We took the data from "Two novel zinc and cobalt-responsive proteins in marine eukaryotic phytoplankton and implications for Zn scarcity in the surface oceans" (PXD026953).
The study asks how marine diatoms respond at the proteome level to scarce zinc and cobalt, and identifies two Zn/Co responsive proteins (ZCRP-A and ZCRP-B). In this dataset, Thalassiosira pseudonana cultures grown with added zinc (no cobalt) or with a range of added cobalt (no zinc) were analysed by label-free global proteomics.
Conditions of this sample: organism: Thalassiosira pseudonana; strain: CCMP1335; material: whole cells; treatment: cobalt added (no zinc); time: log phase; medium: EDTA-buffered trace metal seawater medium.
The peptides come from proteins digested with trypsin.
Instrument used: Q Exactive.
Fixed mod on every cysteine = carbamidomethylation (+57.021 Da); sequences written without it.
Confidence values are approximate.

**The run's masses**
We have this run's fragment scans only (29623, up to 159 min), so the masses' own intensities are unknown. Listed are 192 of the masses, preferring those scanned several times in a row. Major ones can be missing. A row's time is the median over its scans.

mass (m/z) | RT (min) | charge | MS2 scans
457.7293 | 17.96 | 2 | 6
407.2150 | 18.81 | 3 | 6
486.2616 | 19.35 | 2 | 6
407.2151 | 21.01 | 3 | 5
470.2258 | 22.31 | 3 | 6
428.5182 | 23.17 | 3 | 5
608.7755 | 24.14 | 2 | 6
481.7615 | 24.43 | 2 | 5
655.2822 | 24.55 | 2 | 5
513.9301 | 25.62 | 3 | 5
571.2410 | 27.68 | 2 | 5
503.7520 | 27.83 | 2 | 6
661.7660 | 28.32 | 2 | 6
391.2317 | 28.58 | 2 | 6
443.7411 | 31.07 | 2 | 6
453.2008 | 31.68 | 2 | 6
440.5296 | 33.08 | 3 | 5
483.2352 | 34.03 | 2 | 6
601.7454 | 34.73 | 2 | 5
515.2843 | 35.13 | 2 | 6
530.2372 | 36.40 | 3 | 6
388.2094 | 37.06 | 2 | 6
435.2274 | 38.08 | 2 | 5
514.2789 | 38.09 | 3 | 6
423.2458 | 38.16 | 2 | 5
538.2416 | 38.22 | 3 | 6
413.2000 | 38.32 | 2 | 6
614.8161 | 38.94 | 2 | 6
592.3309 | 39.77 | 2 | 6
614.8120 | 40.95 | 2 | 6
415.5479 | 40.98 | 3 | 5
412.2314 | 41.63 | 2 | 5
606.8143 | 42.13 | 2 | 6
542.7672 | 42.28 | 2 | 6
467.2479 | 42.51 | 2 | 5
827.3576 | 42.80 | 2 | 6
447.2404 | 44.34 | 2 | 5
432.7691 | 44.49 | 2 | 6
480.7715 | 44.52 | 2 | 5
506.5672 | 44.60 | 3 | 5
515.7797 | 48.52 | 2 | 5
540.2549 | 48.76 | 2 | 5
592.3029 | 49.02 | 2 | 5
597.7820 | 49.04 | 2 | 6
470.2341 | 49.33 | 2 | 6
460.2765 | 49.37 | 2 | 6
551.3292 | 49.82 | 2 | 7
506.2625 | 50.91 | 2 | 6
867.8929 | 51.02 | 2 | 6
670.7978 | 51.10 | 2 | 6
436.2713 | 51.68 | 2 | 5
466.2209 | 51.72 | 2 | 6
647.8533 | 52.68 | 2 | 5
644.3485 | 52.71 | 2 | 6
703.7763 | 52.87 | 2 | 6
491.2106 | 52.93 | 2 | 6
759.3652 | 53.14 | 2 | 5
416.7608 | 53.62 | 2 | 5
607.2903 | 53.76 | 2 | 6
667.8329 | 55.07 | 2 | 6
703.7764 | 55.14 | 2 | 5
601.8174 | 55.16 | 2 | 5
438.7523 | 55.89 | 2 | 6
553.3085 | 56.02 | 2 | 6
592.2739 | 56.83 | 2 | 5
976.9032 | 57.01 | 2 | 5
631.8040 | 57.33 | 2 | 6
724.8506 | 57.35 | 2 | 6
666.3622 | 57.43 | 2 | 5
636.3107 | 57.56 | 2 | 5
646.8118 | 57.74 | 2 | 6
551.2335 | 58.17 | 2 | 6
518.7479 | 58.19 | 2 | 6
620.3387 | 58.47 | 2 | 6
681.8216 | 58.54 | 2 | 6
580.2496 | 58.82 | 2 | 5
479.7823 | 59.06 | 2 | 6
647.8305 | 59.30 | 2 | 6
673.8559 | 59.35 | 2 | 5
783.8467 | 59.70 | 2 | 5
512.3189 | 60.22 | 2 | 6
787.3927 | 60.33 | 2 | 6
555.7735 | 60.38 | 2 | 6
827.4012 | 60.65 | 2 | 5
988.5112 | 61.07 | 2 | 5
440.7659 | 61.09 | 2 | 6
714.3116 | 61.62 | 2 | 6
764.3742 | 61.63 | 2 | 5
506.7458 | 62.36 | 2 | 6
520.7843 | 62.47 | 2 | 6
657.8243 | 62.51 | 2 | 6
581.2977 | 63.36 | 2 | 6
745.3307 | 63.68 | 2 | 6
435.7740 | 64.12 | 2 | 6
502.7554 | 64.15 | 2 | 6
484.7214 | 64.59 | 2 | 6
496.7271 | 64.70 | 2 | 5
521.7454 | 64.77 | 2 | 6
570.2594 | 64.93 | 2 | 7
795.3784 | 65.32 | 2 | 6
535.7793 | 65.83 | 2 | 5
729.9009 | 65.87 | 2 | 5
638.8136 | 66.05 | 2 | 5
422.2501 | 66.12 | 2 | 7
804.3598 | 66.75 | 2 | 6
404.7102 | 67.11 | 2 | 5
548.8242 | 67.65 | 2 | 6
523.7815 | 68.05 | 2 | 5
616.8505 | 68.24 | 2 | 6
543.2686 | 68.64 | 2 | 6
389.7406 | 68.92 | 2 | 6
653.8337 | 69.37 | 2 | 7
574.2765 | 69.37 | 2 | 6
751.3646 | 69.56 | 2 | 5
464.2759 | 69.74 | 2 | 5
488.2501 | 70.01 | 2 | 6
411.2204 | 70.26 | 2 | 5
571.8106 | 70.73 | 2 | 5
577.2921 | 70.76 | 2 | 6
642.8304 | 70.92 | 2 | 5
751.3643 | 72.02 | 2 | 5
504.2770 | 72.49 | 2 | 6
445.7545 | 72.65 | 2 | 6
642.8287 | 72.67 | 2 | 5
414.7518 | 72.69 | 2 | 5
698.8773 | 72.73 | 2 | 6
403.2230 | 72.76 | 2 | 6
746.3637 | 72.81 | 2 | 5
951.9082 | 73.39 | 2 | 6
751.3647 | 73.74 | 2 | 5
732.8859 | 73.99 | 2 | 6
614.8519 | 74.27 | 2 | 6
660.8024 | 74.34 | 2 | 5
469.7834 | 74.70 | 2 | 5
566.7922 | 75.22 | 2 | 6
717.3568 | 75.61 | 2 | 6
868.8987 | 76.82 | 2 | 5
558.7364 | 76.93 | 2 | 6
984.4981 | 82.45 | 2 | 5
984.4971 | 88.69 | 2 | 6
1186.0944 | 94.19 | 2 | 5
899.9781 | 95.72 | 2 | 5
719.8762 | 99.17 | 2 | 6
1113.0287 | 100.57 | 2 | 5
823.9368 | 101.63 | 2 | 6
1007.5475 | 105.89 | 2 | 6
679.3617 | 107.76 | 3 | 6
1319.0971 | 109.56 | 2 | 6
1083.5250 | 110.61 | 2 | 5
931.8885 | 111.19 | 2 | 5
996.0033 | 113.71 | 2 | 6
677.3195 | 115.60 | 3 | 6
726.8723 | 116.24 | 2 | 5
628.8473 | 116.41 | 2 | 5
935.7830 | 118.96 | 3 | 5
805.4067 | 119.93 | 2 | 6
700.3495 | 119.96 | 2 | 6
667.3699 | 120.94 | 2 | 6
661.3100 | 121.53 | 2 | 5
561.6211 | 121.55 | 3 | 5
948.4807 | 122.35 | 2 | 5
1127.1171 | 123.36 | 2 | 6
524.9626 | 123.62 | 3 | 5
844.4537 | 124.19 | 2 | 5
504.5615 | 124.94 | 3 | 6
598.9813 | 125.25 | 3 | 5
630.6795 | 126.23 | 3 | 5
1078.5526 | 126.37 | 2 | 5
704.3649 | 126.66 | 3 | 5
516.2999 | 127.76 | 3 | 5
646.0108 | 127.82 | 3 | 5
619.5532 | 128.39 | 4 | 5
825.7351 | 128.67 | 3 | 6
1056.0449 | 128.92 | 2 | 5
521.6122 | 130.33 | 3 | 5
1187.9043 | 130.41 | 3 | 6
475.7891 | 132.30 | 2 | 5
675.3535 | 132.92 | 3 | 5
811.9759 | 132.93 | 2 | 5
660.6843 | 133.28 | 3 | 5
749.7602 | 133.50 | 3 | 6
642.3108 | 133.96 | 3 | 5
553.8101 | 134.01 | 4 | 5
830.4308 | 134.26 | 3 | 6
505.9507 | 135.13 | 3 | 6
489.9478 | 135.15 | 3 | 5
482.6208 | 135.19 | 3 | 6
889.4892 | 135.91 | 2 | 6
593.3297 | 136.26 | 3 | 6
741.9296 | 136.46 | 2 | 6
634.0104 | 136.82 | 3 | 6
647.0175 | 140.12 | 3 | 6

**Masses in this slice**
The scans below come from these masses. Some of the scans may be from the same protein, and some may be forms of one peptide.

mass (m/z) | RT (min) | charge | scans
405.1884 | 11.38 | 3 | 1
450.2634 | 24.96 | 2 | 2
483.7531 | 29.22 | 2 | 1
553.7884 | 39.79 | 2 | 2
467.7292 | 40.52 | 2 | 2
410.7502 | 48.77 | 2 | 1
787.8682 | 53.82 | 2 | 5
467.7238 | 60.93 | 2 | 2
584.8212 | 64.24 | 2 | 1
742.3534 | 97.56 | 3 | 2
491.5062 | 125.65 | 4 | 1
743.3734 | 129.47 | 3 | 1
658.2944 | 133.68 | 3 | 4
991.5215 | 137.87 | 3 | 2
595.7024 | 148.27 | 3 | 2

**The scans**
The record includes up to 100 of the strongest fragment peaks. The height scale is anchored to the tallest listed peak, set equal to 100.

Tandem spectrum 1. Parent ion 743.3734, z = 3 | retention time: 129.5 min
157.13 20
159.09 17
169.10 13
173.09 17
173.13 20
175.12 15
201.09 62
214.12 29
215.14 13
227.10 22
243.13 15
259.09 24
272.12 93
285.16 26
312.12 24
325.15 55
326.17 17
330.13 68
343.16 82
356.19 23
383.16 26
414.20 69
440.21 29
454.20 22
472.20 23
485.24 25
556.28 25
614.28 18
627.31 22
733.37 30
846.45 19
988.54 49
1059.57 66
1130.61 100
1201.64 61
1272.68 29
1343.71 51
Peak annotations: int(AE-CO) = 173.09, int(AE) = 201.09, int(AAA) = 214.12, int(EE) = 259.09, b3 = 272.12, int(AAAA) = 285.16, int(AEE-H2O) = 312.12, int(AEE) = 330.13, int(EAAA) = 343.16, b4-H2O = 383.16, b5-H2O = 454.20, b5 = 472.20, b7 = 614.28, y6 = 733.37, y7 = 846.45, y9 = 988.54, y10 = 1059.57, y11 = 1130.61, y12 = 1201.64, y13 = 1272.68, y14 = 1343.71
ID: AAEEAAAAEAAAAAAAALAEEEKK - probable
From: Uncharacterized protein (THAPSDRAFT_976, B8BSZ5, Thalassiosira pseudonana)

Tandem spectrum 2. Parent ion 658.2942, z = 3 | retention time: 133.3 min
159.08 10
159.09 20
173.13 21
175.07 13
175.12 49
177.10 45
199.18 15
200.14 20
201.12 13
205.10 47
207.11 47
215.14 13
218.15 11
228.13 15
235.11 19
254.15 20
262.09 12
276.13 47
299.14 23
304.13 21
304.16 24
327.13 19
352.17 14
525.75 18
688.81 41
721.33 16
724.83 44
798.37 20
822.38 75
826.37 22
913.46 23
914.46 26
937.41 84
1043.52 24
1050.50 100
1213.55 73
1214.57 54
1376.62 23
Peak annotations: b2 = 175.07, y1 = 175.12, int(FG-CO) = 177.10, int(FG) = 205.10, int(SF-CO) = 207.11, int(SF) = 235.11, int(TC) = 262.09, int(GFA) = 276.13, int(YY-CO) = 299.14, b3-H2O = 304.13, y2 = 304.16, int(YY) = 327.13, y5-H2O^2+ = 352.17, y8^2+ = 525.75, y10^2+ = 688.81, y5 = 721.33, y6 = 822.38, y13^2+ = 826.37, y7 = 937.41, y8 = 1050.50, y9 = 1213.55, y10 = 1376.62
ID: SSFGFAYYLDTCKEER - secure
From: Translation elongation factor alpha (THAPSDRAFT_41829, B8C995, Thalassiosira pseudonana)

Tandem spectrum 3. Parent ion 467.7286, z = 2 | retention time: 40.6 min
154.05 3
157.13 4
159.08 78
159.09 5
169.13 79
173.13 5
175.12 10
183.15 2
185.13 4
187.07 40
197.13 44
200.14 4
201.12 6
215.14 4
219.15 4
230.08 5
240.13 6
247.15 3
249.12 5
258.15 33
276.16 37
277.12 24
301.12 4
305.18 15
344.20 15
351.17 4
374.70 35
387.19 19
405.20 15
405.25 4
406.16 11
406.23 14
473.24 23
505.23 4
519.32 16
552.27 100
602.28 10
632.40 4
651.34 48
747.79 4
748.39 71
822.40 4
Peak annotations: a2 = 159.08, int(PV-CO) = 169.13, b2 = 187.07, int(PV) = 197.13, int(VF-CO) = 219.15, int(VF) = 247.15, int(FE-CO) = 249.12, y2-H2O = 258.15, y2 = 276.16, int(FE) = 277.12, int(PVF) = 344.20, y6^2+ = 374.70, y3-H2O = 387.19, y3 = 405.20, int(FEE) = 406.16, int(EPVF) = 473.24, int(VFEE) = 505.23, y4 = 552.27, int(PVFEE) = 602.28, y5 = 651.34, y6 = 748.39
ID: GEPVFEEK - secure
From: PsbP C-terminal domain-containing protein (THAPSDRAFT_7906, B8C7V4, Thalassiosira pseudonana)

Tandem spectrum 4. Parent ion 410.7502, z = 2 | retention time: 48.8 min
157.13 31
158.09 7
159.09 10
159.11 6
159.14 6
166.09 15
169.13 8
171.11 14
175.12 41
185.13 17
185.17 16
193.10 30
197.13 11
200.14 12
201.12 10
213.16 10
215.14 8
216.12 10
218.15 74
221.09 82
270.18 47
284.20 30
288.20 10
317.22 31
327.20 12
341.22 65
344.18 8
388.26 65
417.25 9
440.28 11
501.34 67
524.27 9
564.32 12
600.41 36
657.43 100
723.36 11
Peak annotations: int(IA-CO) = 157.13, int(AV) = 171.11, int(IA) = 185.13, int(VI-CO) = 185.17, a2 = 193.10, y2-H2O = 200.14, y2-NH3 = 201.12, int(VI) = 213.16, y2 = 218.15, b2 = 221.09, int(GVI) = 270.18, int(VIA) = 284.20, y3 = 317.22, int(GVIA) = 341.22, y4 = 388.26, y5 = 501.34, y6 = 600.41, y7 = 657.43
ID: YGVIAVAK - secure
From: Uncharacterized protein (THAPSDRAFT_24220, B8C9P5, Thalassiosira pseudonana)

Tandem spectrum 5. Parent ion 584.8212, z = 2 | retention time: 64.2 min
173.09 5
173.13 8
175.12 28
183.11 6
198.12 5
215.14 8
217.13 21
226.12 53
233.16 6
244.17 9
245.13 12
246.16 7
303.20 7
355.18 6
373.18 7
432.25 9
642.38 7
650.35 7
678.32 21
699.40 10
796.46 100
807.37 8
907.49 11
Peak annotations: int(PQ-CO) = 198.12, a2 = 217.13, int(PQ) = 226.12, b2 = 245.13, y3 = 303.20, b3-H2O = 355.18, b3 = 373.18, y4 = 432.25, y6 = 642.38, y7 = 699.40, y8 = 796.46, y9-NH3 = 907.49
ID: FPQPGPIEGVK - secure
From: ABC cassette-containing protein (THAPSDRAFT_262083, B8C1A4, Thalassiosira pseudonana)

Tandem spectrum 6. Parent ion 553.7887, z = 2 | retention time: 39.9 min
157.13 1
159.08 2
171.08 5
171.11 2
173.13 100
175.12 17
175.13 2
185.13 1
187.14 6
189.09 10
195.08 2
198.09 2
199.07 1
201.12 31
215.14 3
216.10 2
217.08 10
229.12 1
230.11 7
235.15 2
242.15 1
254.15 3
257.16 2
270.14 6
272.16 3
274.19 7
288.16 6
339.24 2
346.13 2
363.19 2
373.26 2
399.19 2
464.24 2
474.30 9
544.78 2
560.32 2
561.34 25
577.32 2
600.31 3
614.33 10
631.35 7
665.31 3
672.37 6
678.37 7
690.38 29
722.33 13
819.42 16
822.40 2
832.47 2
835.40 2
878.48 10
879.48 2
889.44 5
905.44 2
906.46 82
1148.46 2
Peak annotations: int(ST-H2O) = 171.08, a2 = 173.13, y1 = 175.12, int(ST) = 189.09, int(SE-H2O) = 199.07, b2 = 201.12, int(SE) = 217.08, y2-NH3 = 257.16, b3-H2O = 270.14, y5-H2O^2+ = 272.16, y2 = 274.19, b3 = 288.16, int(SEE) = 346.13, y3 = 373.26, b4-H2O = 399.19, y4 = 474.30, prec-H2O^2+ = 544.78, y5 = 561.34, y6-H2O = 672.37, y6 = 690.38, y7 = 819.42, y8-NH3 = 889.44, y8 = 906.46
ID: SLSEESTVVR - secure
From: NAD(P)-binding domain-containing protein (THAPSDRAFT_25787, B8CFY7, Thalassiosira pseudonana)

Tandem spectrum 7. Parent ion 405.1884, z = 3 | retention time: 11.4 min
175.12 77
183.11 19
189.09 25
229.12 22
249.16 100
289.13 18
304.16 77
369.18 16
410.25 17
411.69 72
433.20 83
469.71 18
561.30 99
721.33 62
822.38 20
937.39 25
Against scan 2, this peptide measures about 759.32 Da lighter. The peaks in common include scan 2's y1, y2, y5, y6 and y7.
Peak annotations: y1 = 175.12, int(LD) = 229.12, a2 = 249.16, int(CK) = 289.13, y2 = 304.16, y6^2+ = 411.69, y3 = 433.20, y4 = 561.30, y5 = 721.33, y6 = 822.38, y7 = 937.39
ID: YLDTCKEER - secure
From: Translation elongation factor alpha (THAPSDRAFT_41829, B8C995, Thalassiosira pseudonana)

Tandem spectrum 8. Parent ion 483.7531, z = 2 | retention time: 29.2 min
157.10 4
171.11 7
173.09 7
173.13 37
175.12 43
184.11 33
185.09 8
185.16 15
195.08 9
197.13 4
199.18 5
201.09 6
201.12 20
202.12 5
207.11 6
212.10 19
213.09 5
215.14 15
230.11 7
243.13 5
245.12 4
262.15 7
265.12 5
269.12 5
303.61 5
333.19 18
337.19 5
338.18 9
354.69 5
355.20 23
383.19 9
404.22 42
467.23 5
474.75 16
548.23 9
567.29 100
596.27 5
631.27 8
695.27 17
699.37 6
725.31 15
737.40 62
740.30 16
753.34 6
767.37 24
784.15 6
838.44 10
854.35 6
Peak annotations: int(GI) = 171.11, y1 = 175.12, a2 = 202.12, b2-H2O = 212.10, b2-NH3 = 213.09, b2 = 230.11, y2-NH3 = 245.12, y2 = 262.15, b3-H2O = 269.12, y3 = 333.19, b4-NH3 = 383.19, y4 = 404.22, prec-H2O^2+ = 474.75, y5 = 567.29, y7 = 737.40, y8 = 838.44
ID: QTGIYAASR - secure
From: Uncharacterized protein (THAPSDRAFT_24220, B8C9P5, Thalassiosira pseudonana)

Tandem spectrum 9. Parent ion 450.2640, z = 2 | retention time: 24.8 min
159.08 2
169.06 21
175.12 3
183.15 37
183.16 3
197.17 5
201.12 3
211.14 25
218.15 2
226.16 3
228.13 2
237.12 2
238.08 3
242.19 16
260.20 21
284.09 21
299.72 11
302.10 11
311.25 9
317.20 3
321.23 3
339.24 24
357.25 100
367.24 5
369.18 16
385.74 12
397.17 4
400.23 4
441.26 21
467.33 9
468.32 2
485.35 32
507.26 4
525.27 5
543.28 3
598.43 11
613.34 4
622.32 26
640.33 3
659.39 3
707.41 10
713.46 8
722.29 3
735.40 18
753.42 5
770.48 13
Peak annotations: a2 = 159.08, b2-H2O = 169.06, int(PI-CO) = 183.15, int(PI) = 211.14, int(KP) = 226.16, y2-H2O = 242.19, y2 = 260.20, b3-H2O = 284.09, y5^2+ = 299.72, b3 = 302.10, y3-H2O = 339.24, y3 = 357.25, y7^2+ = 385.74, b4-H2O = 397.17, prec-H2O^2+ = 441.26, y4-H2O = 467.33, y4-NH3 = 468.32, y4 = 485.35, b5-H2O = 525.27, b5 = 543.28, y5 = 598.43, b6-H2O = 622.32, b6 = 640.33, y6 = 713.46, b7-H2O = 735.40, b7 = 753.42, y7 = 770.48
ID: EGDLKPIK - secure
From: Translation elongation factor alpha (THAPSDRAFT_41829, B8C995, Thalassiosira pseudonana)

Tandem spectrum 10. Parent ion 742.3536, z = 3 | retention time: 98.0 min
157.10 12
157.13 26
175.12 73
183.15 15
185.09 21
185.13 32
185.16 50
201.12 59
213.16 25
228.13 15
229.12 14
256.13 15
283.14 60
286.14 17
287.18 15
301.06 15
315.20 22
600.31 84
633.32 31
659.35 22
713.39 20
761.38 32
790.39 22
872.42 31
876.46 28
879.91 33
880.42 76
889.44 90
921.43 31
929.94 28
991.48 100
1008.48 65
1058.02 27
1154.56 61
Peak annotations: none
ID: no peptide assigned

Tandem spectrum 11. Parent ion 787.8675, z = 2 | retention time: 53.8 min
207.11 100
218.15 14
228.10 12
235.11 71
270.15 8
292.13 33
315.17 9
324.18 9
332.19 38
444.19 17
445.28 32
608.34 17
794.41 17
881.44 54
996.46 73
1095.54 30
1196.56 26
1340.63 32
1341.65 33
Peak annotations: a2 = 207.11, y2 = 218.15, b2 = 235.11, b3 = 292.13, y3-NH3 = 315.17, y3 = 332.19, y4 = 445.28, y5 = 608.34, y7 = 794.41, y8 = 881.44, y9 = 996.46, y10 = 1095.54, y13 = 1340.63
ID: YAGSTVDSGEYLNAK - secure
From: ABC cassette-containing protein (THAPSDRAFT_262083, B8C1A4, Thalassiosira pseudonana)

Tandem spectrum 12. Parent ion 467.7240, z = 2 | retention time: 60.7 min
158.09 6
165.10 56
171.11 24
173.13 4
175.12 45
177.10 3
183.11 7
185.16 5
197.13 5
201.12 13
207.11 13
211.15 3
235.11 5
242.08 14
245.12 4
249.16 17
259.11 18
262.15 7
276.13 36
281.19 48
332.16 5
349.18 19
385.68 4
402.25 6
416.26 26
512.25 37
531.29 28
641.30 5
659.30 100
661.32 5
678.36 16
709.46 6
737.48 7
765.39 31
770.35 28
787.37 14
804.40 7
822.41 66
Peak annotations: y1-NH3 = 158.09, y1 = 175.12, y2-NH3 = 245.12, b2-NH3 = 259.11, y2 = 262.15, b2 = 276.13, y3-NH3 = 332.16, y3 = 349.18, y6-NH3^2+ = 385.68, y4 = 512.25, y5-H2O = 641.30, y6-NH3 = 770.35, y6 = 787.37
ID: FQFYSSR - secure
From: Nadh-ubiquinone oxidoreductase (THAPSDRAFT_264347, B8CDS8, Thalassiosira pseudonana)

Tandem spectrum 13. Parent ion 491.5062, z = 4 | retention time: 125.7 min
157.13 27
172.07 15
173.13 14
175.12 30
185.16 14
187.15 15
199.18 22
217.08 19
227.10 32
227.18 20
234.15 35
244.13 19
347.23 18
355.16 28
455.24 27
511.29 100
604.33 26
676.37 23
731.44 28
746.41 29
Peak annotations: none
ID: not identified

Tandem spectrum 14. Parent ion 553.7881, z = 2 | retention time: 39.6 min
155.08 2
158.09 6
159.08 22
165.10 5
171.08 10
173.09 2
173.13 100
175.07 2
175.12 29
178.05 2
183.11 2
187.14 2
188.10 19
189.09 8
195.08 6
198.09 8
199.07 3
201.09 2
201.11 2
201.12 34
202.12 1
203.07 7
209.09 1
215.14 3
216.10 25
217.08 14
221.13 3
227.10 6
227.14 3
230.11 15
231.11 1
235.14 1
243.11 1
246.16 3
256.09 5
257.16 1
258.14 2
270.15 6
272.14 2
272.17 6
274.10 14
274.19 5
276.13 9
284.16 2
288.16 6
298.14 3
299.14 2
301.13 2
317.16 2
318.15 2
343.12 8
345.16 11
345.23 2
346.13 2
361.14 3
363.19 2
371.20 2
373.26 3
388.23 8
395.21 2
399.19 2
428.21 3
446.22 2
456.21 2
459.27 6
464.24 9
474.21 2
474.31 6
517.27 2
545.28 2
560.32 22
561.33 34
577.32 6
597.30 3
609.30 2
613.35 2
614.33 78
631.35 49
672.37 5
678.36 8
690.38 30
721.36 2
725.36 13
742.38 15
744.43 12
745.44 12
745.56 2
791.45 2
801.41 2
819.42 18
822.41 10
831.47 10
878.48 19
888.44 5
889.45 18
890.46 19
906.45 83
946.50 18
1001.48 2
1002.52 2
Same precursor as scan 6 and at about the same time. Shared peaks include scan 6's y1, y2, y3, y4, y5, y6, y7 and y8.
Peak annotations: y1-NH3 = 158.09, a2 = 173.13, y1 = 175.12, b2-H2O = 183.11, b2 = 201.12, y2-NH3 = 257.16, b3-H2O = 270.15, y2 = 274.19, b3 = 288.16, int(SEE) = 346.13, y3 = 373.26, b4-H2O = 399.19, y4 = 474.31, prec-NH3^2+ = 545.28, y5 = 561.33, y6-H2O = 672.37, y6 = 690.38, y7-H2O = 801.41, y7 = 819.42, y8-H2O = 888.44, y8 = 906.45, y9-NH3 = 1002.52
ID: SLSEESTVVR - secure
From: NAD(P)-binding domain-containing protein (THAPSDRAFT_25787, B8CFY7, Thalassiosira pseudonana)
Probable co-eluting peptide: SADSLATNVAR/2 at m/z 552.79, with b2 = 159.08, y2 = 246.16, b3 = 274.10, y3 = 345.23, b4 = 361.14, y4 = 459.27, y5 = 560.32, y6 = 631.35, y8 = 831.47, y9 = 946.50

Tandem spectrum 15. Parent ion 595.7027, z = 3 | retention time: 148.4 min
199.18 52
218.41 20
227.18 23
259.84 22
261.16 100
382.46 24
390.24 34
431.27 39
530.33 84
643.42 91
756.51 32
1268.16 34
Peak annotations: a2 = 199.18, b2 = 227.18, y2 = 261.16, b3 = 390.24, y4 = 431.27, y5 = 530.33, y6 = 643.42
ID: LLYLLGVEQIIVGINK - probable
From: Translation elongation factor alpha (THAPSDRAFT_41829, B8C995, Thalassiosira pseudonana)

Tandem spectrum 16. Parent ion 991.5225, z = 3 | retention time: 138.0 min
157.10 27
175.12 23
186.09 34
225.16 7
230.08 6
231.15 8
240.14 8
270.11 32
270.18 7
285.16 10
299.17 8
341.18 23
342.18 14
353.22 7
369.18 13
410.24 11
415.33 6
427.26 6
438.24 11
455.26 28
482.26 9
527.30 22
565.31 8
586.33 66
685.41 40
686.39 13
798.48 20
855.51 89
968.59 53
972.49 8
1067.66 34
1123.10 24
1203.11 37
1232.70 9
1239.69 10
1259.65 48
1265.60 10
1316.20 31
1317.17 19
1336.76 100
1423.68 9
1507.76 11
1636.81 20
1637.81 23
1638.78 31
Peak annotations: b2 = 157.10, y1 = 175.12, int(GQ) = 186.09, int(PGD) = 270.11, int(VIG) = 270.18, y5-NH3^2+ = 285.16, int(GQI) = 299.17, b4 = 342.18, int(PGDV) = 369.18, a5 = 427.26, b5-NH3 = 438.24, b5 = 455.26, int(PGDVI) = 482.26, y5 = 586.33, y6 = 685.41, y7 = 798.48, y8 = 855.51, y9 = 968.59, y10 = 1067.66, y22^2+ = 1123.10, y23^2+ = 1203.11, y12 = 1239.69, y24^2+ = 1259.65, y25^2+ = 1316.20, y13 = 1336.76, b16 = 1636.81, b16 M+1 = 1637.81
ID: GVGQIICGTVEQGTLTPGDVIGIVPSNLR with a sodium ion in place of a proton (+21.982 Da); the site is not settled - probable
From: Translation elongation factor alpha (THAPSDRAFT_41829, B8C995, Thalassiosira pseudonana)

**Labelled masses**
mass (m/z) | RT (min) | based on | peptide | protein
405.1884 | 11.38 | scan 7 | YLDTCKEER | Translation elongation factor alpha (B8C995)
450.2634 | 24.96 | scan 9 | EGDLKPIK | Translation elongation factor alpha (B8C995)
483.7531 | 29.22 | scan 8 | QTGIYAASR | Uncharacterized protein (B8C9P5)
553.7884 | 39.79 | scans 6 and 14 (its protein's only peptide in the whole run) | SLSEESTVVR | NAD(P)-binding domain-containing protein (B8CFY7) (rests on one peptide)
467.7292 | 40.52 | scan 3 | GEPVFEEK | PsbP C-terminal domain-containing protein (B8C7V4)
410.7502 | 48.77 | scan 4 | YGVIAVAK | Uncharacterized protein (B8C9P5)
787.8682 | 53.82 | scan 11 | YAGSTVDSGEYLNAK | ABC cassette-containing protein (B8C1A4)
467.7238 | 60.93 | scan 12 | FQFYSSR | Nadh-ubiquinone oxidoreductase (B8CDS8)
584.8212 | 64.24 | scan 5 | FPQPGPIEGVK | ABC cassette-containing protein (B8C1A4)
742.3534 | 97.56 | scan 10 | unlabelled | -
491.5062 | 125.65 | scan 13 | unlabelled | -
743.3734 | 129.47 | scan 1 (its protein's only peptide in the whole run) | AAEEAAAAEAAAAAAAALAEEEKK | Uncharacterized protein (B8BSZ5) (rests on one peptide)
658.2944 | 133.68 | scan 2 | SSFGFAYYLDTCKEER | Translation elongation factor alpha (B8C995)
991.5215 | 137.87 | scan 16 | GVGQIICGTVEQGTLTPGDVIGIVPSNLR + a sodium ion in place of a proton (+21.982 Da) (site open) | Translation elongation factor alpha (B8C995)
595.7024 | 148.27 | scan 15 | LLYLLGVEQIIVGINK | Translation elongation factor alpha (B8C995)

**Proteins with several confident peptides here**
- Scans 2, 7, 9, 15 and 16: 5 peptides of Translation elongation factor alpha (THAPSDRAFT_41829, B8C995, Thalassiosira pseudonana). These scans cover residues 51-66, 146-161, 265-293 and 340-347 of its 453 residues.
- Scans 4 and 8: 2 peptides of Uncharacterized protein (THAPSDRAFT_24220, B8C9P5, Thalassiosira pseudonana). These scans cover residues 177-185 and 236-243 of its 558 residues.
- Scans 5 and 11: 2 peptides of ABC cassette-containing protein (THAPSDRAFT_262083, B8C1A4, Thalassiosira pseudonana). These scans cover residues 553-563 and 720-734 of its 935 residues.